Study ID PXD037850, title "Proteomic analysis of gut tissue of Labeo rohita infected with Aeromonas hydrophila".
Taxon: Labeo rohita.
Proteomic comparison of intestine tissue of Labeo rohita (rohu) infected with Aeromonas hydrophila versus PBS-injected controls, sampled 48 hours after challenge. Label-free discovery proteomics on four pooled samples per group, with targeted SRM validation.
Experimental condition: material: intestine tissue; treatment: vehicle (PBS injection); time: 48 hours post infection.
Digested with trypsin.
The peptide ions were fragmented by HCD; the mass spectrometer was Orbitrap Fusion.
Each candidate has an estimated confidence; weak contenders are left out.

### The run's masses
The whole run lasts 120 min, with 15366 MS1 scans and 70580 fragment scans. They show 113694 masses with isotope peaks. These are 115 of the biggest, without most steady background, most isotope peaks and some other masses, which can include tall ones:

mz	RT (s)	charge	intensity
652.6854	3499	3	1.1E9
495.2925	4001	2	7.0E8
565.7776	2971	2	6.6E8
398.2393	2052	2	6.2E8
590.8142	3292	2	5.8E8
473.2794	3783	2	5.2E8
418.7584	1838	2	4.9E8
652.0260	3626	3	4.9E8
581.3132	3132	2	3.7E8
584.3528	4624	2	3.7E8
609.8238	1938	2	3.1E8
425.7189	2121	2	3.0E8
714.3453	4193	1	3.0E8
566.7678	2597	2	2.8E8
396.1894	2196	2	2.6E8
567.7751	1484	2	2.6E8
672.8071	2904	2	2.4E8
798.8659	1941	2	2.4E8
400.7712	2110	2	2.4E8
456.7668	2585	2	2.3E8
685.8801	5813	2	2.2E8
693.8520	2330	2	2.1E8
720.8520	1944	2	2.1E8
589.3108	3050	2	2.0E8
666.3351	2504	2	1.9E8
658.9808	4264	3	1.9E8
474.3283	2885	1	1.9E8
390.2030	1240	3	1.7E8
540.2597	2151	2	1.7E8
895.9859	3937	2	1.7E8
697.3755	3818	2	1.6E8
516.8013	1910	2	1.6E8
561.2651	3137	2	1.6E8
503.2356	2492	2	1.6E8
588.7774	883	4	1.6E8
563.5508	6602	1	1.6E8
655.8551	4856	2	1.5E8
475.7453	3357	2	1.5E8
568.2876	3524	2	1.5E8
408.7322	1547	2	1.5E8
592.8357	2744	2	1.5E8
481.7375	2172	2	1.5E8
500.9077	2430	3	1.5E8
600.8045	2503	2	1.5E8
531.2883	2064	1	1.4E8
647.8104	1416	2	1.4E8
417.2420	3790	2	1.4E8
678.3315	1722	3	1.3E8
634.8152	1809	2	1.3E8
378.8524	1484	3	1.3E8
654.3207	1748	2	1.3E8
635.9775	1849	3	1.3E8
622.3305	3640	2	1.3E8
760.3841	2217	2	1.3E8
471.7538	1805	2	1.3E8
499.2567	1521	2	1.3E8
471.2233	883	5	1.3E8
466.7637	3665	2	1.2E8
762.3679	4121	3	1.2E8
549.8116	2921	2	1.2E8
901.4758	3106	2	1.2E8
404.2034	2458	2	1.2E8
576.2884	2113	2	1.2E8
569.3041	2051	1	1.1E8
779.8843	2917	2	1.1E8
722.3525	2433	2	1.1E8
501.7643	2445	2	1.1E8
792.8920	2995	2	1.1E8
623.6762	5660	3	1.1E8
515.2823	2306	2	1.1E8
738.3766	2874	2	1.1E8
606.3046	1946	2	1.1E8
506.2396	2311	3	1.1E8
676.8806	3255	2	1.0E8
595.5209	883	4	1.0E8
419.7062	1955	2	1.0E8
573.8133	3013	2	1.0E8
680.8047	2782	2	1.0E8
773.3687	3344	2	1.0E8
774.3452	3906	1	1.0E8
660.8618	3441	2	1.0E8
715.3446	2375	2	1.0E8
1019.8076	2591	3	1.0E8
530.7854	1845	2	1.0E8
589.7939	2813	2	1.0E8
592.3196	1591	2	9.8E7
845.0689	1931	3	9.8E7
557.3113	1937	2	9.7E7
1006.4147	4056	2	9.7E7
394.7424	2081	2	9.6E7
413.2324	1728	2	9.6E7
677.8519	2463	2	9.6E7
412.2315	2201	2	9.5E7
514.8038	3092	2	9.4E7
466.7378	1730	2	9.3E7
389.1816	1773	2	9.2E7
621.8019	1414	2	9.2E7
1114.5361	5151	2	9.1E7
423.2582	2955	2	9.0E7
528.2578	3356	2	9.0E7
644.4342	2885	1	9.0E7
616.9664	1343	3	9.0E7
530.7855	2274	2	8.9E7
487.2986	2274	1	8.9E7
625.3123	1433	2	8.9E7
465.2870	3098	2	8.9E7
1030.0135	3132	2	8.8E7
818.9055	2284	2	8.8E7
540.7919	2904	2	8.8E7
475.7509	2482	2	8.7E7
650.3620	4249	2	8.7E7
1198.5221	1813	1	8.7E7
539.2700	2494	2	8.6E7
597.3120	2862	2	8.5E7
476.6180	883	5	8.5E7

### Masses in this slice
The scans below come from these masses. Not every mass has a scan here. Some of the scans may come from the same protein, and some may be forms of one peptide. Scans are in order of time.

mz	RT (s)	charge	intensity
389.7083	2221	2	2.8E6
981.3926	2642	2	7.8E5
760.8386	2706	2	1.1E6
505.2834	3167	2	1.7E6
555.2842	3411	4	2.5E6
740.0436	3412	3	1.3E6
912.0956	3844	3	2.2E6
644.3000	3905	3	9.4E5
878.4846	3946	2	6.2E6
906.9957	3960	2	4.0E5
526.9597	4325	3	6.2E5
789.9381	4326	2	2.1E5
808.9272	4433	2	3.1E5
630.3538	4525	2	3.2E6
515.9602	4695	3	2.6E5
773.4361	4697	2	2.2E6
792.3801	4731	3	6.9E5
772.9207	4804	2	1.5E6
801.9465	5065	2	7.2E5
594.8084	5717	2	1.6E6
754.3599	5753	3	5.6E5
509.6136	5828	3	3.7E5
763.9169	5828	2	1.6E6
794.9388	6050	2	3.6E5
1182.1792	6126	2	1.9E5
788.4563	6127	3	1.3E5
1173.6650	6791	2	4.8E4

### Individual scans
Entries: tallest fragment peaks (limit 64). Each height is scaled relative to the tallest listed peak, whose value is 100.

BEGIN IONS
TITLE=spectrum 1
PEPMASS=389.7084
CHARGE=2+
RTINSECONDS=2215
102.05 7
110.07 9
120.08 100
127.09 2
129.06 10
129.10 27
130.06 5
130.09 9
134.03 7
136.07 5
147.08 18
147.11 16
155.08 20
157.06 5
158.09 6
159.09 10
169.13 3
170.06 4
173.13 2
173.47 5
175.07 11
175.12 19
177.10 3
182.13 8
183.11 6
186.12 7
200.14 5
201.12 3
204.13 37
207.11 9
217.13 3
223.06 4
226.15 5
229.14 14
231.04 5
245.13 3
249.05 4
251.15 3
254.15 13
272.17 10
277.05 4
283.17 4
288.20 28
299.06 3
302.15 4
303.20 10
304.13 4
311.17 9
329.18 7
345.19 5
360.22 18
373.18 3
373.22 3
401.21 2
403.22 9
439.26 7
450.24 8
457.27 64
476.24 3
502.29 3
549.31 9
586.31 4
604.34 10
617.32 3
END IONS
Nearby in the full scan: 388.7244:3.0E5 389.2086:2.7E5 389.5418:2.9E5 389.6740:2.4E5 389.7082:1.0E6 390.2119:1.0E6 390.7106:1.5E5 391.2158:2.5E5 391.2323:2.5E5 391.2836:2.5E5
Match: SSFPGVGK
ID confidence: very strong
Lower-ranked matches: none in contention
Protein: alpha-glucosidase (ROHU_027176, A0A498MAV4)
Peak assignments: 147.11 -> y_1 | 204.13 -> y_2 | 303.20 -> y_3 | 360.22 -> y_4 | 457.27 -> y_5 | 229.14 -> y_5²⁺ | 604.34 -> y_6 | 175.07 -> b_2 | 129.10 -> y_1-H2O | 130.09 -> y_1-NH3 | 186.12 -> y_2-H2O | 157.06 -> b_2-H2O | 304.13 -> b_3-H2O | 147.08 -> a_2 | 127.09 -> internal PG-CO | 155.08 -> internal PG | 217.13 -> internal FP-CO | 245.13 -> internal FP | 254.15 -> internal PGV | 302.15 -> internal FPG | 311.17 -> internal PGVG | 401.21 -> internal FPGV | 120.08 -> F immonium

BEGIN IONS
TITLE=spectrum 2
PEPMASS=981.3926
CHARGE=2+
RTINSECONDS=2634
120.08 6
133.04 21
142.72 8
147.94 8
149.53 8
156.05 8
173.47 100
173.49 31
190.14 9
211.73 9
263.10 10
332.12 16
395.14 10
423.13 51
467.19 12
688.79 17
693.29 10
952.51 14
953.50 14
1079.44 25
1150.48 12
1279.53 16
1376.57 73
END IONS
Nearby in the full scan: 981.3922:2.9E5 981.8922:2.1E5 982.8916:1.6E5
Match: FDC(+57.02)YPEAGSNQGTC(+57.02)EAR
ID confidence: strong
Lower-ranked matches: none in contention
Protein: a variant or close relative of alpha-glucosidase (ROHU_027176, A0A498MAV4)
Peak assignments: 693.29 -> y_6 | 1079.44 -> y_10 | 1150.48 -> y_11 | 1279.53 -> y_12 | 1376.57 -> y_13 | 688.79 -> y_13²⁺ | 263.10 -> b_2 | 423.13 -> b_3 | 395.14 -> a_3 | 120.08 -> F immonium | 133.04 -> C(cam) immonium

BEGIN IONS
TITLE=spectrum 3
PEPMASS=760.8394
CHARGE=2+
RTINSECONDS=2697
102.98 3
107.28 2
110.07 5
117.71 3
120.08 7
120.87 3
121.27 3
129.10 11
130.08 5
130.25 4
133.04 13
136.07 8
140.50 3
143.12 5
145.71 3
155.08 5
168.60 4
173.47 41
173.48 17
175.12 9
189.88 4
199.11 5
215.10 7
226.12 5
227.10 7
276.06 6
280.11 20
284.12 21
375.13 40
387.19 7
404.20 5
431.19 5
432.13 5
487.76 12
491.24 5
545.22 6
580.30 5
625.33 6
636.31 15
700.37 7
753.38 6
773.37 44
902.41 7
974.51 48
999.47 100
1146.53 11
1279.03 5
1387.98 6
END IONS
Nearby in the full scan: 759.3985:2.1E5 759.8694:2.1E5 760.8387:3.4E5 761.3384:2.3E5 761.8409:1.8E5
Match: VDC(+57.02)FPEPNASQEK
ID confidence: very strong
Lower-ranked matches: none in contention
Protein: alpha-glucosidase (ROHU_027176, A0A498MAV4)
Peak assignments: 491.24 -> y_4 | 773.37 -> y_7 | 387.19 -> y_7²⁺ | 902.41 -> y_8 | 999.47 -> y_9 | 1146.53 -> y_10 | 215.10 -> b_2 | 375.13 -> b_3 | 129.10 -> y_1-H2O | 130.08 -> y_1-NH3 | 199.11 -> internal PE-CO | 227.10 -> internal PE | 276.06 -> internal DC(+57.02) | 120.08 -> F immonium | 133.04 -> C(cam) immonium

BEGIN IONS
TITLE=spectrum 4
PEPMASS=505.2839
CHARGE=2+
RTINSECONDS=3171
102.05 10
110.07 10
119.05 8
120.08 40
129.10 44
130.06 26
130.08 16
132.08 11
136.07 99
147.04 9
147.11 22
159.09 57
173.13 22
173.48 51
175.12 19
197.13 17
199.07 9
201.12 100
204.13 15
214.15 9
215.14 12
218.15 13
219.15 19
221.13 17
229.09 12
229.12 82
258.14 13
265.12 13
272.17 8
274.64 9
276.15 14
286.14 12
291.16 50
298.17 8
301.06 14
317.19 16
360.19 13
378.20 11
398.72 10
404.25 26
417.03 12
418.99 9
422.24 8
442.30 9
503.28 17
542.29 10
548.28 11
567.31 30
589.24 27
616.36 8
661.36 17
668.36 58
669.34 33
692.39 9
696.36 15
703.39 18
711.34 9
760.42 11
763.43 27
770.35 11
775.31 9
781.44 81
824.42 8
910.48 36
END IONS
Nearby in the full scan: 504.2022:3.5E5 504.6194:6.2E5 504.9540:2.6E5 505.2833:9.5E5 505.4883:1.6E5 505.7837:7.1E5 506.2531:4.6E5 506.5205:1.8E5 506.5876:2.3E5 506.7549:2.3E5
Match: VEITYLSGK
ID confidence: very strong
Lower-ranked matches: none in contention
Protein: a variant or close relative of alpha-glucosidase (ROHU_027176, A0A498MAV4)
Peak assignments: 147.11 -> y_1 | 204.13 -> y_2 | 291.16 -> y_3 | 404.25 -> y_4 | 567.31 -> y_5 | 668.36 -> y_6 | 781.44 -> y_7 | 910.48 -> y_8 | 229.12 -> b_2 | 129.10 -> y_1-H2O | 130.08 -> y_1-NH3 | 763.43 -> y_7-H2O | 201.12 -> a_2 | 197.13 -> internal IT-H2O | 215.14 -> internal IT | 258.14 -> internal LSG | 265.12 -> internal TY | 360.19 -> internal ITY-H2O | 378.20 -> internal ITY | 102.05 -> E immonium | 136.07 -> Y immonium

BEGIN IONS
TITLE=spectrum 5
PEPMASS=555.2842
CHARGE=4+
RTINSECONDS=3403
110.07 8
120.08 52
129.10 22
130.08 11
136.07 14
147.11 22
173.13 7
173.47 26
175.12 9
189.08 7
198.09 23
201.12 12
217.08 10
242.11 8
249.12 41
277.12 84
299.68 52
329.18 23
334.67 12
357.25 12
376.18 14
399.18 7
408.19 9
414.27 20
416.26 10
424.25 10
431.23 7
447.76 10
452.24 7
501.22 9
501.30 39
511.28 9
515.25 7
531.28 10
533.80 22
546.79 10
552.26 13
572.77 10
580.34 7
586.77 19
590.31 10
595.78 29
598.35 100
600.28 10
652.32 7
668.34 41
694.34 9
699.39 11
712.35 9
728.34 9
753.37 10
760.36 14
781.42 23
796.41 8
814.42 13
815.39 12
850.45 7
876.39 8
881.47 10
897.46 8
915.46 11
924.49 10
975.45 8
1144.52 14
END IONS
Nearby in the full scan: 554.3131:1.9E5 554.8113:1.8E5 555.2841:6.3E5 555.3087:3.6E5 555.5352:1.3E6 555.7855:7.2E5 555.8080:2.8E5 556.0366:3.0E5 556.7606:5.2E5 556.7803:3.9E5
Match: FEVPHEHVQSLTDTPSGPLK
ID confidence: very strong
Lower-ranked matches: none in contention
Protein: alpha-glucosidase (ROHU_027176, A0A498MAV4)
Peak assignments: 147.11 -> y_1 | 357.25 -> y_3 | 414.27 -> y_4 | 501.30 -> y_5 | 598.35 -> y_6 | 299.68 -> y_6²⁺ | 814.42 -> y_8 | 915.46 -> y_9 | 277.12 -> b_2 | 376.18 -> b_3 | 876.39 -> b_7 | 975.45 -> b_8 | 552.26 -> b_9²⁺ | 595.78 -> b_10²⁺ | 652.32 -> b_11²⁺ | 760.36 -> b_13²⁺ | 129.10 -> y_1-H2O | 130.08 -> y_1-NH3 | 580.34 -> y_6-H2O | 796.41 -> y_8-H2O | 897.46 -> y_9-H2O | 586.77 -> b_10-H2O²⁺ | 249.12 -> a_2 | 173.13 -> internal SL-CO | 189.08 -> internal TD-CO | 201.12 -> internal SL | 217.08 -> internal TD | 242.11 -> internal PSG | 329.18 -> internal QSL | 501.22 -> internal PHEH | 600.28 -> internal PHEHV | 728.34 -> internal PHEHVQ | 110.07 -> H immonium | 120.08 -> F immonium

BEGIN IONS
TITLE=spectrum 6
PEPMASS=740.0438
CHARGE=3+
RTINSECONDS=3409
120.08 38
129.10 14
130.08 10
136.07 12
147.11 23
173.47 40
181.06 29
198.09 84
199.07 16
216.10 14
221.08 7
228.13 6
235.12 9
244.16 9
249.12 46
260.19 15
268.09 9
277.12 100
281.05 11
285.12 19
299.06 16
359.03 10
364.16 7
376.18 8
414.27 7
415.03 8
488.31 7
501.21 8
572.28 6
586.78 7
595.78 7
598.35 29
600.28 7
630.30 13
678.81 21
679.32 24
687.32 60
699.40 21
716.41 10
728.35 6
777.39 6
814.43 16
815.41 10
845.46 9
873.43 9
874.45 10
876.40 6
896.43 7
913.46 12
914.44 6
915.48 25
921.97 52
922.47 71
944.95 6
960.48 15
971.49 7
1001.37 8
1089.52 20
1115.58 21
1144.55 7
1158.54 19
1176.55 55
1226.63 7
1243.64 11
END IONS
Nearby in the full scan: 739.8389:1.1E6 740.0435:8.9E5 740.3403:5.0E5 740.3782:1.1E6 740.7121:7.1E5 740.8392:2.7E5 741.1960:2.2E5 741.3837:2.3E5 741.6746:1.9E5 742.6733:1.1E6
The same neutral mass as scan 5, in a different charge state and at about the same time. Recurring here: scan 5's b_3, b_7, b_10²⁺, y_1, y_4, y_6, y_8 and y_9.
Match: FEVPHEHVQSLTDTPSGPLK
ID confidence: very strong
Lower-ranked matches: none in contention
Protein: alpha-glucosidase (ROHU_027176, A0A498MAV4)
Peak assignments: 147.11 -> y_1 | 260.19 -> y_2 | 414.27 -> y_4 | 598.35 -> y_6 | 699.40 -> y_7 | 814.43 -> y_8 | 915.48 -> y_9 | 1115.58 -> y_11 | 1243.64 -> y_12 | 873.43 -> y_16²⁺ | 921.97 -> y_17²⁺ | 971.49 -> y_18²⁺ | 277.12 -> b_2 | 376.18 -> b_3 | 876.40 -> b_7 | 595.78 -> b_10²⁺ | 129.10 -> y_1-H2O | 130.08 -> y_1-NH3 | 1226.63 -> y_12-NH3 | 913.46 -> y_17-NH3²⁺ | 586.78 -> b_10-H2O²⁺ | 249.12 -> a_2 | 364.16 -> internal PHE | 501.21 -> internal PHEH | 600.28 -> internal PHEHV | 120.08 -> F immonium | 922.47 -> y_17²⁺ 13C

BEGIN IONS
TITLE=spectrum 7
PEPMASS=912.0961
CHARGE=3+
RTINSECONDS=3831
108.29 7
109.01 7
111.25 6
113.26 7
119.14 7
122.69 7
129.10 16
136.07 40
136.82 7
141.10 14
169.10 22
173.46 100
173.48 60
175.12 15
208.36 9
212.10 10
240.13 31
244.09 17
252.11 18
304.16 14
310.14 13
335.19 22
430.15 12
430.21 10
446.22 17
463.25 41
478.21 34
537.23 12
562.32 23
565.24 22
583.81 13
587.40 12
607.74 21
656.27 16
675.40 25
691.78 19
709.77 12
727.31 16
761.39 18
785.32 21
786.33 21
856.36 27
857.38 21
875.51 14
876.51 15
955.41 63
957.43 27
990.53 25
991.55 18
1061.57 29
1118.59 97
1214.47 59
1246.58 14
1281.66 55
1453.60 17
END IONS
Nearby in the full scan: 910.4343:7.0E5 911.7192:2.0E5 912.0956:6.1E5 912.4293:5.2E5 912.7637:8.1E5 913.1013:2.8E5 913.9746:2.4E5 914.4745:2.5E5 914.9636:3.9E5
Match: NHNAQGYADQDPAAYGADSLLVQTSK
ID confidence: very strong
Lower-ranked matches: none in contention
Protein: alpha-glucosidase (ROHU_027176, A0A498MAV4)
Peak assignments: 335.19 -> y_3 | 463.25 -> y_4 | 562.32 -> y_5 | 675.40 -> y_6 | 875.51 -> y_8 | 990.53 -> y_9 | 1061.57 -> y_10 | 1118.59 -> y_11 | 1281.66 -> y_12 | 252.11 -> b_2 | 565.24 -> b_5 | 785.32 -> b_7 | 856.36 -> b_8 | 1214.47 -> b_11 | 607.74 -> b_11²⁺ | 656.27 -> b_12²⁺ | 691.78 -> b_13²⁺ | 1453.60 -> b_14 | 727.31 -> b_14²⁺ | 129.10 -> y_1-H2O | 446.22 -> y_4-NH3 | 141.10 -> internal PA-CO | 169.10 -> internal PA | 240.13 -> internal PAA | 244.09 -> internal DQ | 430.15 -> internal ADQD | 136.07 -> Y immonium | 786.33 -> b_7 13C | 876.51 -> y_8 13C

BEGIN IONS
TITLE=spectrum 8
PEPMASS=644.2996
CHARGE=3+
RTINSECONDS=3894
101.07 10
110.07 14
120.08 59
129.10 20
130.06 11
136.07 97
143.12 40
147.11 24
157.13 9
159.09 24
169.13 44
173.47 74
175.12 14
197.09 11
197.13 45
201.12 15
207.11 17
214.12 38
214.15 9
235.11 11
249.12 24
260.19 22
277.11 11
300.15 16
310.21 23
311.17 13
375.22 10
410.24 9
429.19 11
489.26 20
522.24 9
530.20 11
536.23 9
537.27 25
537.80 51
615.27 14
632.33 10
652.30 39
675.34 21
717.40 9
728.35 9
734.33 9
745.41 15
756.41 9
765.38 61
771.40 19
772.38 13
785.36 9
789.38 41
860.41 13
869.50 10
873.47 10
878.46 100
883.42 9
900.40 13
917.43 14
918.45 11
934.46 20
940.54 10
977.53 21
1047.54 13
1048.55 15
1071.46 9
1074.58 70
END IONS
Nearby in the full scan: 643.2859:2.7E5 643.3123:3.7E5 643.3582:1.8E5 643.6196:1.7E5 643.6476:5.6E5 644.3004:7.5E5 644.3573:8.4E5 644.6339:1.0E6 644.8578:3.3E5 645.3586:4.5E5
Match: YAGHWLGDNGANWNDIK
ID confidence: very strong
Lower-ranked matches: none in contention
Protein: alpha-glucosidase (ROHU_027176, A0A498MAV4)
Peak assignments: 147.11 -> y_1 | 260.19 -> y_2 | 375.22 -> y_3 | 489.26 -> y_4 | 675.34 -> y_5 | 789.38 -> y_6 | 860.41 -> y_7 | 917.43 -> y_8 | 235.11 -> b_2 | 429.19 -> b_4 | 615.27 -> b_5 | 728.35 -> b_6 | 785.36 -> b_7 | 900.40 -> b_8 | 1071.46 -> b_10 | 536.23 -> b_10²⁺ | 129.10 -> y_1-H2O | 207.11 -> a_2 | 110.07 -> H immonium | 136.07 -> Y immonium | 159.09 -> W immonium

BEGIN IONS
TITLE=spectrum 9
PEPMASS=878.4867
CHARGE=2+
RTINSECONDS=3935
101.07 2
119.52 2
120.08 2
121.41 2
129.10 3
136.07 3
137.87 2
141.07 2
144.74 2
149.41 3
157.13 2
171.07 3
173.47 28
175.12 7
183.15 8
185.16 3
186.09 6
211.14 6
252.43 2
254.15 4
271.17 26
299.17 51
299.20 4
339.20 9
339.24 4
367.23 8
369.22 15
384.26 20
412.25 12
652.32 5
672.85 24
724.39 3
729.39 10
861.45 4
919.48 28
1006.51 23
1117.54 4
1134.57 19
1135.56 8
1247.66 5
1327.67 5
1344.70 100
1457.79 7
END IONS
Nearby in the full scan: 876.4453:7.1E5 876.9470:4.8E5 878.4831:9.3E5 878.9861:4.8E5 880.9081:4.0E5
Match: GGAILPIQSPAVTTTSSR
ID confidence: very strong
Lower-ranked matches: none in contention
Protein: alpha-glucosidase (ROHU_027176, A0A498MAV4)
Peak assignments: 175.12 -> y_1 | 652.32 -> y_6 | 919.48 -> y_9 | 1006.51 -> y_10 | 1134.57 -> y_11 | 1247.66 -> y_12 | 1344.70 -> y_13 | 672.85 -> y_13²⁺ | 1457.79 -> y_14 | 729.39 -> y_14²⁺ | 186.09 -> b_3 | 299.17 -> b_4 | 412.25 -> b_5 | 1117.54 -> y_11-NH3 | 1327.67 -> y_13-NH3 | 271.17 -> a_4 | 384.26 -> a_5 | 183.15 -> internal LP-CO | 211.14 -> internal LP | 339.20 -> internal PIQ | 101.07 -> Q immonium

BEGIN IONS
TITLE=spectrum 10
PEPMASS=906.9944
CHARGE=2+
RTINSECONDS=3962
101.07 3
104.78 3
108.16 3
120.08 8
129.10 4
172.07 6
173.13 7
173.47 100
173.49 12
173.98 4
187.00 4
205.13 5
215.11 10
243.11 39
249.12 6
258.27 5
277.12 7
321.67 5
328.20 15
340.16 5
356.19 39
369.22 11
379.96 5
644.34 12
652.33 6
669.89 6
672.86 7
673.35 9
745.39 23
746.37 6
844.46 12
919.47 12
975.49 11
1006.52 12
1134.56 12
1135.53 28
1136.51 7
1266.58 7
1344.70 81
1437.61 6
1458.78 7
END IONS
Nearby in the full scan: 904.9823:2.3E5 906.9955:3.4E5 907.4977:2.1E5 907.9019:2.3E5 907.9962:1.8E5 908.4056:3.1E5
Match: (+57.02)-GGAILPIQSPAVTTTSSR
ID confidence: weak
Lower-ranked matches: none in contention
Protein: alpha-glucosidase (ROHU_027176, A0A498MAV4), if the peptide is right
Peak assignments: 652.33 -> y_6 | 919.47 -> y_9 | 1006.52 -> y_10 | 1134.56 -> y_11 | 1344.70 -> y_13 | 672.86 -> y_13²⁺ | 172.07 -> b_2 | 243.11 -> b_3 | 356.19 -> b_4 | 215.11 -> a_3 | 328.20 -> a_4 | 101.07 -> Q immonium

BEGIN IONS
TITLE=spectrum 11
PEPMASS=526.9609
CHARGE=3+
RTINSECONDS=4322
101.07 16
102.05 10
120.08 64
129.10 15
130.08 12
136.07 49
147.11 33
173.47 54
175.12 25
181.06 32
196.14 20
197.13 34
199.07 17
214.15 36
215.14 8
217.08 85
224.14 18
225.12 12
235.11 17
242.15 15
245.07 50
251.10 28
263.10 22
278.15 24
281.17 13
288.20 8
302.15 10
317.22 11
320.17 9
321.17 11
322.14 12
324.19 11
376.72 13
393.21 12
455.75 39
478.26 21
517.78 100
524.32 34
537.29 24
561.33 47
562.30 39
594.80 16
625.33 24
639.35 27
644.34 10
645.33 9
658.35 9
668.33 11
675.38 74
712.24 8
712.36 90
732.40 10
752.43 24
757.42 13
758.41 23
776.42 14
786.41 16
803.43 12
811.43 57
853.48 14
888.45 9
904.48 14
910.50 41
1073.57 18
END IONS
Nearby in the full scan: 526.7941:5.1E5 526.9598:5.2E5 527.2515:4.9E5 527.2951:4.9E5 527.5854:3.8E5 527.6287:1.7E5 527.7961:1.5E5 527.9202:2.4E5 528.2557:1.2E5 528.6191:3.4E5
Match: YRLELTQNPFGLK
ID confidence: very strong
Lower-ranked matches: none in contention
Protein: alpha-glucosidase (ROHU_027176, A0A498MAV4)
Peak assignments: 147.11 -> y_1 | 317.22 -> y_3 | 561.33 -> y_5 | 281.17 -> y_5²⁺ | 803.43 -> y_7 | 320.17 -> b_2 | 675.38 -> b_5 | 776.42 -> b_6 | 904.48 -> b_7 | 129.10 -> y_1-H2O | 130.08 -> y_1-NH3 | 786.41 -> y_7-NH3 | 658.35 -> b_5-NH3 | 758.41 -> b_6-H2O | 302.15 -> internal PFG | 101.07 -> Q immonium | 102.05 -> E immonium | 120.08 -> F immonium | 136.07 -> Y immonium
Probable co-eluting peptide: DEFDYGTLDHVIR, charge 3, m/z 527.25; its peaks: 175.12 -> y_1 | 245.07 -> b_2 | 288.20 -> y_2 | 524.32 -> y_4 | 639.35 -> y_5 | 752.43 -> y_6 | 853.48 -> y_7 | 910.50 -> y_8 | 1073.57 -> y_9

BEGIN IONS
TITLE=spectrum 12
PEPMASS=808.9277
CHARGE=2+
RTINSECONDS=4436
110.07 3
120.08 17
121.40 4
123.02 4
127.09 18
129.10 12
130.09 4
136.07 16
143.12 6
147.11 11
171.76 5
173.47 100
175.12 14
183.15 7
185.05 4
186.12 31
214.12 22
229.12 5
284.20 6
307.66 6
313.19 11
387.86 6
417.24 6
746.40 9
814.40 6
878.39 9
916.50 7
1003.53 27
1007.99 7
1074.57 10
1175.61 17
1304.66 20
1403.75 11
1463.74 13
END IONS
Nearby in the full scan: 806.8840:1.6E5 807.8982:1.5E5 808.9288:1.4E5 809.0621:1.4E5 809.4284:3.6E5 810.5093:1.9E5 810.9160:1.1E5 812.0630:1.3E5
Match: NVVETASGITLDIER
ID confidence: very strong
Lower-ranked matches: none in contention
Protein: a variant or close relative of alpha-glucosidase (ROHU_027176, A0A498MAV4)
Peak assignments: 175.12 -> y_1 | 417.24 -> y_3 | 746.40 -> y_6 | 916.50 -> y_8 | 1003.53 -> y_9 | 1074.57 -> y_10 | 1175.61 -> y_11 | 1304.66 -> y_12 | 214.12 -> b_2 | 313.19 -> b_3 | 186.12 -> a_2 | 229.12 -> internal VE

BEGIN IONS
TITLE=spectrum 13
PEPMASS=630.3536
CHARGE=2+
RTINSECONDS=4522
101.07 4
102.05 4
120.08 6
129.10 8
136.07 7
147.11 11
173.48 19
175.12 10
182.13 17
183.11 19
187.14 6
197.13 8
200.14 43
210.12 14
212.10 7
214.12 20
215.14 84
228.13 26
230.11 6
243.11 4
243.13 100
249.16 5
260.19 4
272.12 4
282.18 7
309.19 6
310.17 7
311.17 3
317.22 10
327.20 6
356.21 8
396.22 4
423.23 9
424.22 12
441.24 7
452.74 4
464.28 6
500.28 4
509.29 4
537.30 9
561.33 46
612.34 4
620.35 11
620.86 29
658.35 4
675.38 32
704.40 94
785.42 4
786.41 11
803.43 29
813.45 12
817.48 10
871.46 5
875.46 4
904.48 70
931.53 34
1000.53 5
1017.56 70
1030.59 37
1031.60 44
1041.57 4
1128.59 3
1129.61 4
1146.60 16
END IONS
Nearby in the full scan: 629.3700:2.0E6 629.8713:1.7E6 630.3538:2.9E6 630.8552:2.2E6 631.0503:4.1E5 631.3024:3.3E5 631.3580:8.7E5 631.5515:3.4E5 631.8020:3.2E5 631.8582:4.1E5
Relative to scan 11, the neutral mass is about 319.17 Da lighter. Shared peaks include scan 11's y_1, y_3, y_5 and y_7. Shifted by that mass: scan 11's b_5 to 356.21 (b_3 here).
Match: LELTQNPFGLK
ID confidence: very strong
Lower-ranked matches: none in contention
Protein: alpha-glucosidase (ROHU_027176, A0A498MAV4)
Peak assignments: 147.11 -> y_1 | 260.19 -> y_2 | 317.22 -> y_3 | 464.28 -> y_4 | 561.33 -> y_5 | 675.38 -> y_6 | 803.43 -> y_7 | 904.48 -> y_8 | 452.74 -> y_8²⁺ | 1017.56 -> y_9 | 1146.60 -> y_10 | 243.13 -> b_2 | 356.21 -> b_3 | 129.10 -> y_1-H2O | 658.35 -> y_6-NH3 | 786.41 -> y_7-NH3 | 1000.53 -> y_9-NH3 | 500.28 -> y_9-H2O²⁺ | 1128.59 -> y_10-H2O | 215.14 -> a_2 | 212.10 -> internal NP | 230.11 -> internal TQ | 243.11 -> internal QN | 101.07 -> Q immonium | 102.05 -> E immonium | 120.08 -> F immonium
Probable co-eluting peptide: QVVNIPSFVVR, charge 2, m/z 629.37; its peaks: 175.12 -> y_1 | 228.13 -> b_2 | 327.20 -> b_3 | 441.24 -> b_4 | 704.40 -> y_6 | 931.53 -> y_8 | 1030.59 -> y_9

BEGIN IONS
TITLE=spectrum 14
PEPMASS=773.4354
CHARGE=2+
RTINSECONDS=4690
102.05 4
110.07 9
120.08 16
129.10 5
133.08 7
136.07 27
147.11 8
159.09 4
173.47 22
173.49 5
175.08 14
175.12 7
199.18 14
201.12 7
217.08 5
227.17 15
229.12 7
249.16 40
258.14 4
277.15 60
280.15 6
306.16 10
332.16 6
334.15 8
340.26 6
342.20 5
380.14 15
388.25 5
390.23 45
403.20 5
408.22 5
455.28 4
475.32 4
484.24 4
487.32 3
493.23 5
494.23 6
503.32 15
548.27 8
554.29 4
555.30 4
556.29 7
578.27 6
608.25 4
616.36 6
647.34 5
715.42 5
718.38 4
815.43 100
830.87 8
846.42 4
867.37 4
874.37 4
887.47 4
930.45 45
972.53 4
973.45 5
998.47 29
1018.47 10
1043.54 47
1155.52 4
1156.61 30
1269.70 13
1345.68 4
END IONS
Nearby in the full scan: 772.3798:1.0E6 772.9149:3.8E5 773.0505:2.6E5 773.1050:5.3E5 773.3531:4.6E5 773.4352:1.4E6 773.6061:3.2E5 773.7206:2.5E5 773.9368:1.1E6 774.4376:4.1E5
Match: YIIILDPAVSTGQR
ID confidence: very strong
Lower-ranked matches: none in contention
Protein: alpha-glucosidase (ROHU_027176, A0A498MAV4)
Peak assignments: 175.12 -> y_1 | 548.27 -> y_5 | 647.34 -> y_6 | 718.38 -> y_7 | 815.43 -> y_8 | 408.22 -> y_8²⁺ | 930.45 -> y_9 | 1043.54 -> y_10 | 1156.61 -> y_11 | 1269.70 -> y_12 | 277.15 -> b_2 | 390.23 -> b_3 | 503.32 -> b_4 | 249.16 -> a_2 | 475.32 -> a_4 | 199.18 -> internal II-CO | 201.12 -> internal LD-CO | 227.17 -> internal II | 229.12 -> internal LD | 258.14 -> internal AVS | 340.26 -> internal III | 342.20 -> internal ILD | 455.28 -> internal IILD | 136.07 -> Y immonium

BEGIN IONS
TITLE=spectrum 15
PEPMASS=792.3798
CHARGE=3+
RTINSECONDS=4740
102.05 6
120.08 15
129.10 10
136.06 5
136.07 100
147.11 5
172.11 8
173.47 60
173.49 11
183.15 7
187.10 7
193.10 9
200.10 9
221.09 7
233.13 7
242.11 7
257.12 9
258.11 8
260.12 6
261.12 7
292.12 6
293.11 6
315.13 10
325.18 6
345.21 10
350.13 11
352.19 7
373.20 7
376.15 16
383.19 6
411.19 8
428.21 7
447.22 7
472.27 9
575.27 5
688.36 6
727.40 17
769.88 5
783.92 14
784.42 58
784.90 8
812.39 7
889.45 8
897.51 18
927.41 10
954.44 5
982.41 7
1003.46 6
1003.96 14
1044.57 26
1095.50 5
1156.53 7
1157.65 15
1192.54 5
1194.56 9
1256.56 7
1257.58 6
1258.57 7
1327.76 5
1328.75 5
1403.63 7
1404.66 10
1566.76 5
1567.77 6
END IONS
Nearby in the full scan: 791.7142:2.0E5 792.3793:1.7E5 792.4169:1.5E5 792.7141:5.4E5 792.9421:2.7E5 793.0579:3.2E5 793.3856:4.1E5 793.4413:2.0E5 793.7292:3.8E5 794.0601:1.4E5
Match: QAGLPYDVQFTDIDYMENKK
ID confidence: strong
Lower-ranked matches: none in contention
Protein: alpha-glucosidase (ROHU_027176, A0A498MAV4)
Peak assignments: 147.11 -> y_1 | 812.39 -> y_6 | 927.41 -> y_7 | 1256.56 -> y_10 | 1403.63 -> y_11 | 1003.46 -> y_16²⁺ | 200.10 -> b_2 | 257.12 -> b_3 | 129.10 -> y_1-H2O | 352.19 -> b_4-H2O | 954.44 -> b_9-H2O | 172.11 -> a_2 | 376.15 -> internal PYD | 102.05 -> E immonium | 120.08 -> F immonium | 136.07 -> Y immonium | 1003.96 -> y_16²⁺ 13C

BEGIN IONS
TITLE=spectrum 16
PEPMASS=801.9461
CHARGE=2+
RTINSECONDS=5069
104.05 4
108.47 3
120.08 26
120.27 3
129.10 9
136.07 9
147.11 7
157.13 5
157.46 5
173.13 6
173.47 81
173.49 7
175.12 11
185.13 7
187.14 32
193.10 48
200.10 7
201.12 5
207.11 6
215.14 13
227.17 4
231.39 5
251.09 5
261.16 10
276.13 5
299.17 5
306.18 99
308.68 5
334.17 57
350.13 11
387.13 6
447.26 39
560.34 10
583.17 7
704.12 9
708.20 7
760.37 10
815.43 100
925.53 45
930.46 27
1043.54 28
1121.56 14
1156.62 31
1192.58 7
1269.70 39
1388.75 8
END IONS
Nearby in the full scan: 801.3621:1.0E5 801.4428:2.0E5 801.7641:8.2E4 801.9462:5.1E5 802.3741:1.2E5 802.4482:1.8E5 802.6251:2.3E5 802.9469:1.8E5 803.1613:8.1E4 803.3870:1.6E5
Match: (+57.02)-YIIILDPAVSTGQR
ID confidence: very weak
Lower-ranked matches: none in contention
Protein: alpha-glucosidase (ROHU_027176, A0A498MAV4), if the peptide is right
Peak assignments: 175.12 -> y_1 | 815.43 -> y_8 | 930.46 -> y_9 | 1043.54 -> y_10 | 1156.62 -> y_11 | 1269.70 -> y_12 | 334.17 -> b_2 | 447.26 -> b_3 | 560.34 -> b_4 | 193.10 -> a_1 | 306.18 -> a_2 | 227.17 -> internal II | 136.07 -> Y immonium

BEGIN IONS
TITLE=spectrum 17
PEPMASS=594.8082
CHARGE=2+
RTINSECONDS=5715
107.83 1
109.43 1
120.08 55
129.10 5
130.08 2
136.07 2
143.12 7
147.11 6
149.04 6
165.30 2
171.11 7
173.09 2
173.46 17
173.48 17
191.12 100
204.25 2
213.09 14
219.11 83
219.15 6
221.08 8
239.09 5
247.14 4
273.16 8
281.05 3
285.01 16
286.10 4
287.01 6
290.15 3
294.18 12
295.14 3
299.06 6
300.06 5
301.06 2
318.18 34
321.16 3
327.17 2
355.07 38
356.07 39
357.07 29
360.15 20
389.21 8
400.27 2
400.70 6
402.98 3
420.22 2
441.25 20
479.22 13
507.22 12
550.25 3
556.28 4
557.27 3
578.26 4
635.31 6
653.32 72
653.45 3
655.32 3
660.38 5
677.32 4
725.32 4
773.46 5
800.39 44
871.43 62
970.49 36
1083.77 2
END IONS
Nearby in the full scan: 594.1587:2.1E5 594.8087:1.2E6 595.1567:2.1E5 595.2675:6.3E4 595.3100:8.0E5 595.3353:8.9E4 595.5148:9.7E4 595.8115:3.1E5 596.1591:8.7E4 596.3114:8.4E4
Match: AFVAFPDFFK
ID confidence: very strong
Lower-ranked matches: none in contention
Protein: a variant or close relative of alpha-glucosidase (ROHU_027176, A0A498MAV4)
Peak assignments: 147.11 -> y_1 | 294.18 -> y_2 | 441.25 -> y_3 | 556.28 -> y_4 | 653.32 -> y_5 | 327.17 -> y_5²⁺ | 800.39 -> y_6 | 400.70 -> y_6²⁺ | 871.43 -> y_7 | 970.49 -> y_8 | 219.11 -> b_2 | 318.18 -> b_3 | 389.21 -> b_4 | 129.10 -> y_1-H2O | 130.08 -> y_1-NH3 | 635.31 -> y_5-H2O | 191.12 -> a_2 | 143.12 -> internal VA-CO | 171.11 -> internal VA | 213.09 -> internal PD | 219.15 -> internal FV-CO | 247.14 -> internal FV | 295.14 -> internal FF | 360.15 -> internal FPD | 507.22 -> internal FPDF | 120.08 -> F immonium

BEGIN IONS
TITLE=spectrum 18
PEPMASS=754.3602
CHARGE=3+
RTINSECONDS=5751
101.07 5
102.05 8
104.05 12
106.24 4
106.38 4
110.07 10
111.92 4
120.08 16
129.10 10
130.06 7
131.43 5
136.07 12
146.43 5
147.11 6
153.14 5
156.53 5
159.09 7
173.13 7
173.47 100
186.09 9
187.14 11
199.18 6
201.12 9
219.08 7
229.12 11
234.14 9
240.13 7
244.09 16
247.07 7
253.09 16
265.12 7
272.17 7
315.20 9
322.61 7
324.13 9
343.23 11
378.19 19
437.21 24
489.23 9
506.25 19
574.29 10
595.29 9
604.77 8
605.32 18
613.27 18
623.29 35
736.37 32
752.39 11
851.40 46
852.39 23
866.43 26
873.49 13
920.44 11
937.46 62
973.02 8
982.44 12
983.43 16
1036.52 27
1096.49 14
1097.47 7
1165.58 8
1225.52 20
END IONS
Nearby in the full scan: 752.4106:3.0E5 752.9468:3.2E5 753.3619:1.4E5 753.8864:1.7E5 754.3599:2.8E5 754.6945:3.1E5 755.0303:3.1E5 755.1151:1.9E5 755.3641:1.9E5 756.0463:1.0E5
Match: HDALWIDMNEVANFVQGSSK
ID confidence: very strong
Lower-ranked matches: none in contention
Protein: alpha-glucosidase (ROHU_027176, A0A498MAV4)
Peak assignments: 147.11 -> y_1 | 234.14 -> y_2 | 378.19 -> y_4 | 506.25 -> y_5 | 605.32 -> y_6 | 752.39 -> y_7 | 866.43 -> y_8 | 937.46 -> y_9 | 1036.52 -> y_10 | 1165.58 -> y_11 | 253.09 -> b_2 | 324.13 -> b_3 | 437.21 -> b_4 | 623.29 -> b_5 | 736.37 -> b_6 | 851.40 -> b_7 | 982.44 -> b_8 | 1096.49 -> b_9 | 1225.52 -> b_10 | 613.27 -> b_10²⁺ | 129.10 -> y_1-H2O | 489.23 -> y_5-NH3 | 920.44 -> y_9-NH3 | 574.29 -> y_11-H2O²⁺ | 595.29 -> a_5 | 186.09 -> internal AN | 201.12 -> internal ID-CO | 219.08 -> internal DM-CO | 229.12 -> internal ID | 244.09 -> internal NE | 247.07 -> internal DM | 101.07 -> Q immonium | 102.05 -> E immonium | 104.05 -> M immonium | 110.07 -> H immonium | 120.08 -> F immonium | 159.09 -> W immonium

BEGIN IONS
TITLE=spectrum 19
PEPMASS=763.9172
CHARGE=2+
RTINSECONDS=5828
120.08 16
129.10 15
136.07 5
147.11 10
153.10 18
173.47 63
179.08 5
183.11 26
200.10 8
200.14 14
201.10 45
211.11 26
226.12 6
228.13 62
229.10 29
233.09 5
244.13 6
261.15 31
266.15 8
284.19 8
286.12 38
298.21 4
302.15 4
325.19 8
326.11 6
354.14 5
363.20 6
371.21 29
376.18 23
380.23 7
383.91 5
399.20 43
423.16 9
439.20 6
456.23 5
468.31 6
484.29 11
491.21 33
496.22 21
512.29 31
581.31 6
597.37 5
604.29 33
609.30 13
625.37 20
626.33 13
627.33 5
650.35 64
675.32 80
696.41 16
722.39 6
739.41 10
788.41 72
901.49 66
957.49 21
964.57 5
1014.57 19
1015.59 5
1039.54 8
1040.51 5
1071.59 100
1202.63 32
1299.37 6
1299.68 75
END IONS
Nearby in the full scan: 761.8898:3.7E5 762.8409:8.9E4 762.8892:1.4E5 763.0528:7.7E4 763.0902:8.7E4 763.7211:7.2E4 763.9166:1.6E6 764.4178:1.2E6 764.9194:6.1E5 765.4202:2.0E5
Match: LNPMGLLIALDDNK
ID confidence: very strong
Lower-ranked matches: none in contention
Protein: alpha-glucosidase (ROHU_027176, A0A498MAV4)
Peak assignments: 147.11 -> y_1 | 261.15 -> y_2 | 376.18 -> y_3 | 491.21 -> y_4 | 604.29 -> y_5 | 675.32 -> y_6 | 788.41 -> y_7 | 901.49 -> y_8 | 1014.57 -> y_9 | 1071.59 -> y_10 | 1202.63 -> y_11 | 1299.68 -> y_12 | 650.35 -> y_12²⁺ | 228.13 -> b_2 | 325.19 -> b_3 | 456.23 -> b_4 | 626.33 -> b_6 | 739.41 -> b_7 | 129.10 -> y_1-H2O | 244.13 -> y_2-NH3 | 211.11 -> b_2-NH3 | 439.20 -> b_4-NH3 | 496.22 -> b_5-NH3 | 609.30 -> b_6-NH3 | 722.39 -> b_7-NH3 | 200.14 -> a_2 | 201.10 -> internal PM-CO | 229.10 -> internal PM | 284.19 -> internal GLL | 286.12 -> internal PMG | 298.21 -> internal LIA | 302.15 -> internal MGL | 399.20 -> internal PMGL | 512.29 -> internal PMGLL | 625.37 -> internal PMGLLI

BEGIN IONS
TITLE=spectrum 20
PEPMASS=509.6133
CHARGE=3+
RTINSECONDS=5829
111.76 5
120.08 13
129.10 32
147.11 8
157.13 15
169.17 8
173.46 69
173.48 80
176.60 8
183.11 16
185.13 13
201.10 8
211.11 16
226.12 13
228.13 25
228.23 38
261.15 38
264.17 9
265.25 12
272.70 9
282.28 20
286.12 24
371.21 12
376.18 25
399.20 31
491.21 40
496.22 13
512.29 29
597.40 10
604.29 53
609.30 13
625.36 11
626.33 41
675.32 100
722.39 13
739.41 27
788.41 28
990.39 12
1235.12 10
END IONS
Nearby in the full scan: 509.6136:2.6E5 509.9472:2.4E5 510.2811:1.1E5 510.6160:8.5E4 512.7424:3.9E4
The same neutral mass as scan 19, at another charge and at about the same time. Shared peaks include that scan's b_7, y_1, y_2, y_3, y_4, y_5, y_6 and y_7.
Match: LNPMGLLIALDDNK
ID confidence: very strong
Lower-ranked matches: none in contention
Protein: alpha-glucosidase (ROHU_027176, A0A498MAV4)
Peak assignments: 147.11 -> y_1 | 261.15 -> y_2 | 376.18 -> y_3 | 491.21 -> y_4 | 604.29 -> y_5 | 675.32 -> y_6 | 788.41 -> y_7 | 228.13 -> b_2 | 626.33 -> b_6 | 739.41 -> b_7 | 129.10 -> y_1-H2O | 211.11 -> b_2-NH3 | 496.22 -> b_5-NH3 | 609.30 -> b_6-NH3 | 722.39 -> b_7-NH3 | 157.13 -> internal IA-CO | 185.13 -> internal IA | 286.12 -> internal PMG | 399.20 -> internal PMGL | 512.29 -> internal PMGLL

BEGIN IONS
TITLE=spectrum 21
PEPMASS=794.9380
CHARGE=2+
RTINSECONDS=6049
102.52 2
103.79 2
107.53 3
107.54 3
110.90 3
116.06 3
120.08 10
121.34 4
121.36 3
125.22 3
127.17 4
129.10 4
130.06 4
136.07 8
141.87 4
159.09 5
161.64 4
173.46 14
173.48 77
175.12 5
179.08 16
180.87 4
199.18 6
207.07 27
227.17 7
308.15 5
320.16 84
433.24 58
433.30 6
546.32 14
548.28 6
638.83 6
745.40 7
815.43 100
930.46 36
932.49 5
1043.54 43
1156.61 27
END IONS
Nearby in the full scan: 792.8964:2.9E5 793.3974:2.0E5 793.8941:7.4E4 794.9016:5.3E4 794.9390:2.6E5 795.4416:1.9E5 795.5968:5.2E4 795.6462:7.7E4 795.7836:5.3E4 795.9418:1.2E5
Compared with scan 14, this peptide measures about 43.01 Da heavier. Shared peaks include that scan's y_1, y_5, y_8, y_9, y_10 and y_11. Shifted by that mass: that scan's b_2 to 320.16, b_3 to 433.24, b_4 to 546.32.
Match: (+43.01)-YIIILDPAVSTGQR
ID confidence: strong
Lower-ranked matches: none in contention
Protein: alpha-glucosidase (ROHU_027176, A0A498MAV4)
Peak assignments: 175.12 -> y_1 | 548.28 -> y_5 | 815.43 -> y_8 | 930.46 -> y_9 | 1043.54 -> y_10 | 1156.61 -> y_11 | 207.07 -> b_1 | 320.16 -> b_2 | 433.24 -> b_3 | 546.32 -> b_4 | 179.08 -> a_1 | 199.18 -> internal II-CO | 227.17 -> internal II | 136.07 -> Y immonium

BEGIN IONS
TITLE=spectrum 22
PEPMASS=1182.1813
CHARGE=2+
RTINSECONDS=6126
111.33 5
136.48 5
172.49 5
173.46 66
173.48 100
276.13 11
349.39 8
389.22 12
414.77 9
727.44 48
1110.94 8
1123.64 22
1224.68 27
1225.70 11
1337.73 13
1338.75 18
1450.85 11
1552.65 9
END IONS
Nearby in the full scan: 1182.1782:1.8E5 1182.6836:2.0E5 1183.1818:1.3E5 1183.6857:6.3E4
Match: QFLWGPALLITPALDPGVTVVR
ID confidence: strong
Lower-ranked matches: none in contention
Protein: a variant or close relative of alpha-glucosidase (ROHU_027176, A0A498MAV4)
Peak assignments: 727.44 -> y_7 | 1123.64 -> y_11 | 1224.68 -> y_12 | 1450.85 -> y_14 | 276.13 -> b_2 | 389.22 -> b_3 | 1337.73 -> b_12

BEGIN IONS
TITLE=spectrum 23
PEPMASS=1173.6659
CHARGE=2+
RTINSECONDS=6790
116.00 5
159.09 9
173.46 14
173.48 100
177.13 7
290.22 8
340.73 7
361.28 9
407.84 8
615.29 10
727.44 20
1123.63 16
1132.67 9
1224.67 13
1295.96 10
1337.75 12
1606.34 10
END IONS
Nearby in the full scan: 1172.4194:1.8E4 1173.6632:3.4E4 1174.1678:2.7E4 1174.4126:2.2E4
Relative to scan 22, the neutral mass is about 17.03 Da lighter. Shared peaks include that scan's y_7, y_11 and y_12.
Match: (-17.03)-QFLWGPALLITPALDPGVTVVR
ID confidence: weak
Lower-ranked matches: none in contention
Protein: a variant or close relative of alpha-glucosidase (ROHU_027176, A0A498MAV4), if the peptide is right
Peak assignments: 727.44 -> y_7 | 1123.63 -> y_11 | 1224.67 -> y_12 | 615.29 -> b_5 | 159.09 -> W immonium

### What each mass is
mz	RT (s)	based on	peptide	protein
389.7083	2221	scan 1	SSFPGVGK	alpha-glucosidase (A0A498MAV4)
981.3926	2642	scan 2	FDC(+57.02)YPEAGSNQGTC(+57.02)EAR	a variant or close relative of alpha-glucosidase (A0A498MAV4)
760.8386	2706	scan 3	VDC(+57.02)FPEPNASQEK	alpha-glucosidase (A0A498MAV4)
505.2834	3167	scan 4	VEITYLSGK	a variant or close relative of alpha-glucosidase (A0A498MAV4)
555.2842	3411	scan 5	FEVPHEHVQSLTDTPSGPLK	alpha-glucosidase (A0A498MAV4)
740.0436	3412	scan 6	FEVPHEHVQSLTDTPSGPLK	alpha-glucosidase (A0A498MAV4)
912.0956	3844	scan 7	NHNAQGYADQDPAAYGADSLLVQTSK	alpha-glucosidase (A0A498MAV4)
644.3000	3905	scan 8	YAGHWLGDNGANWNDIK	alpha-glucosidase (A0A498MAV4)
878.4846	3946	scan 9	GGAILPIQSPAVTTTSSR	alpha-glucosidase (A0A498MAV4)
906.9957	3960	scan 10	(+57.02)-GGAILPIQSPAVTTTSSR (only a guess)	alpha-glucosidase (A0A498MAV4), if the peptide is right
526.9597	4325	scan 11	YRLELTQNPFGLK	alpha-glucosidase (A0A498MAV4)
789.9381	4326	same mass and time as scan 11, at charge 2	YRLELTQNPFGLK	alpha-glucosidase (A0A498MAV4)
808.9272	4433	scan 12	NVVETASGITLDIER	a variant or close relative of alpha-glucosidase (A0A498MAV4)
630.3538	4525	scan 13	LELTQNPFGLK	alpha-glucosidase (A0A498MAV4)
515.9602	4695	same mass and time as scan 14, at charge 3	YIIILDPAVSTGQR	alpha-glucosidase (A0A498MAV4)
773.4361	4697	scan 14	YIIILDPAVSTGQR	alpha-glucosidase (A0A498MAV4)
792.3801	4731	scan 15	QAGLPYDVQFTDIDYMENKK	alpha-glucosidase (A0A498MAV4)
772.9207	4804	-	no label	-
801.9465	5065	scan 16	(+57.02)-YIIILDPAVSTGQR (only a guess)	alpha-glucosidase (A0A498MAV4), if the peptide is right
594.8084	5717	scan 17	AFVAFPDFFK	a variant or close relative of alpha-glucosidase (A0A498MAV4)
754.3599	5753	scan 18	HDALWIDMNEVANFVQGSSK	alpha-glucosidase (A0A498MAV4)
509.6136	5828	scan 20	LNPMGLLIALDDNK	alpha-glucosidase (A0A498MAV4)
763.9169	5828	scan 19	LNPMGLLIALDDNK	alpha-glucosidase (A0A498MAV4)
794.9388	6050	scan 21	(+43.01)-YIIILDPAVSTGQR	alpha-glucosidase (A0A498MAV4)
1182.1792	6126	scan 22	QFLWGPALLITPALDPGVTVVR	a variant or close relative of alpha-glucosidase (A0A498MAV4)
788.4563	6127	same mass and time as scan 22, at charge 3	QFLWGPALLITPALDPGVTVVR	a variant or close relative of alpha-glucosidase (A0A498MAV4)
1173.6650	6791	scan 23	(-17.03)-QFLWGPALLITPALDPGVTVVR (uncertain)	a variant or close relative of alpha-glucosidase (A0A498MAV4), if the peptide is right

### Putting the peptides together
- Scans 1, 2, 3, 4, 5, 6, 7, 8, 9, 11, 12, 13, 14, 15, 17, 18, 19, 20, 21 and 22: 17 peptides of alpha-glucosidase (ROHU_027176, A0A498MAV4) or of its close relatives. Scans 10, 16 and 23 may belong here too.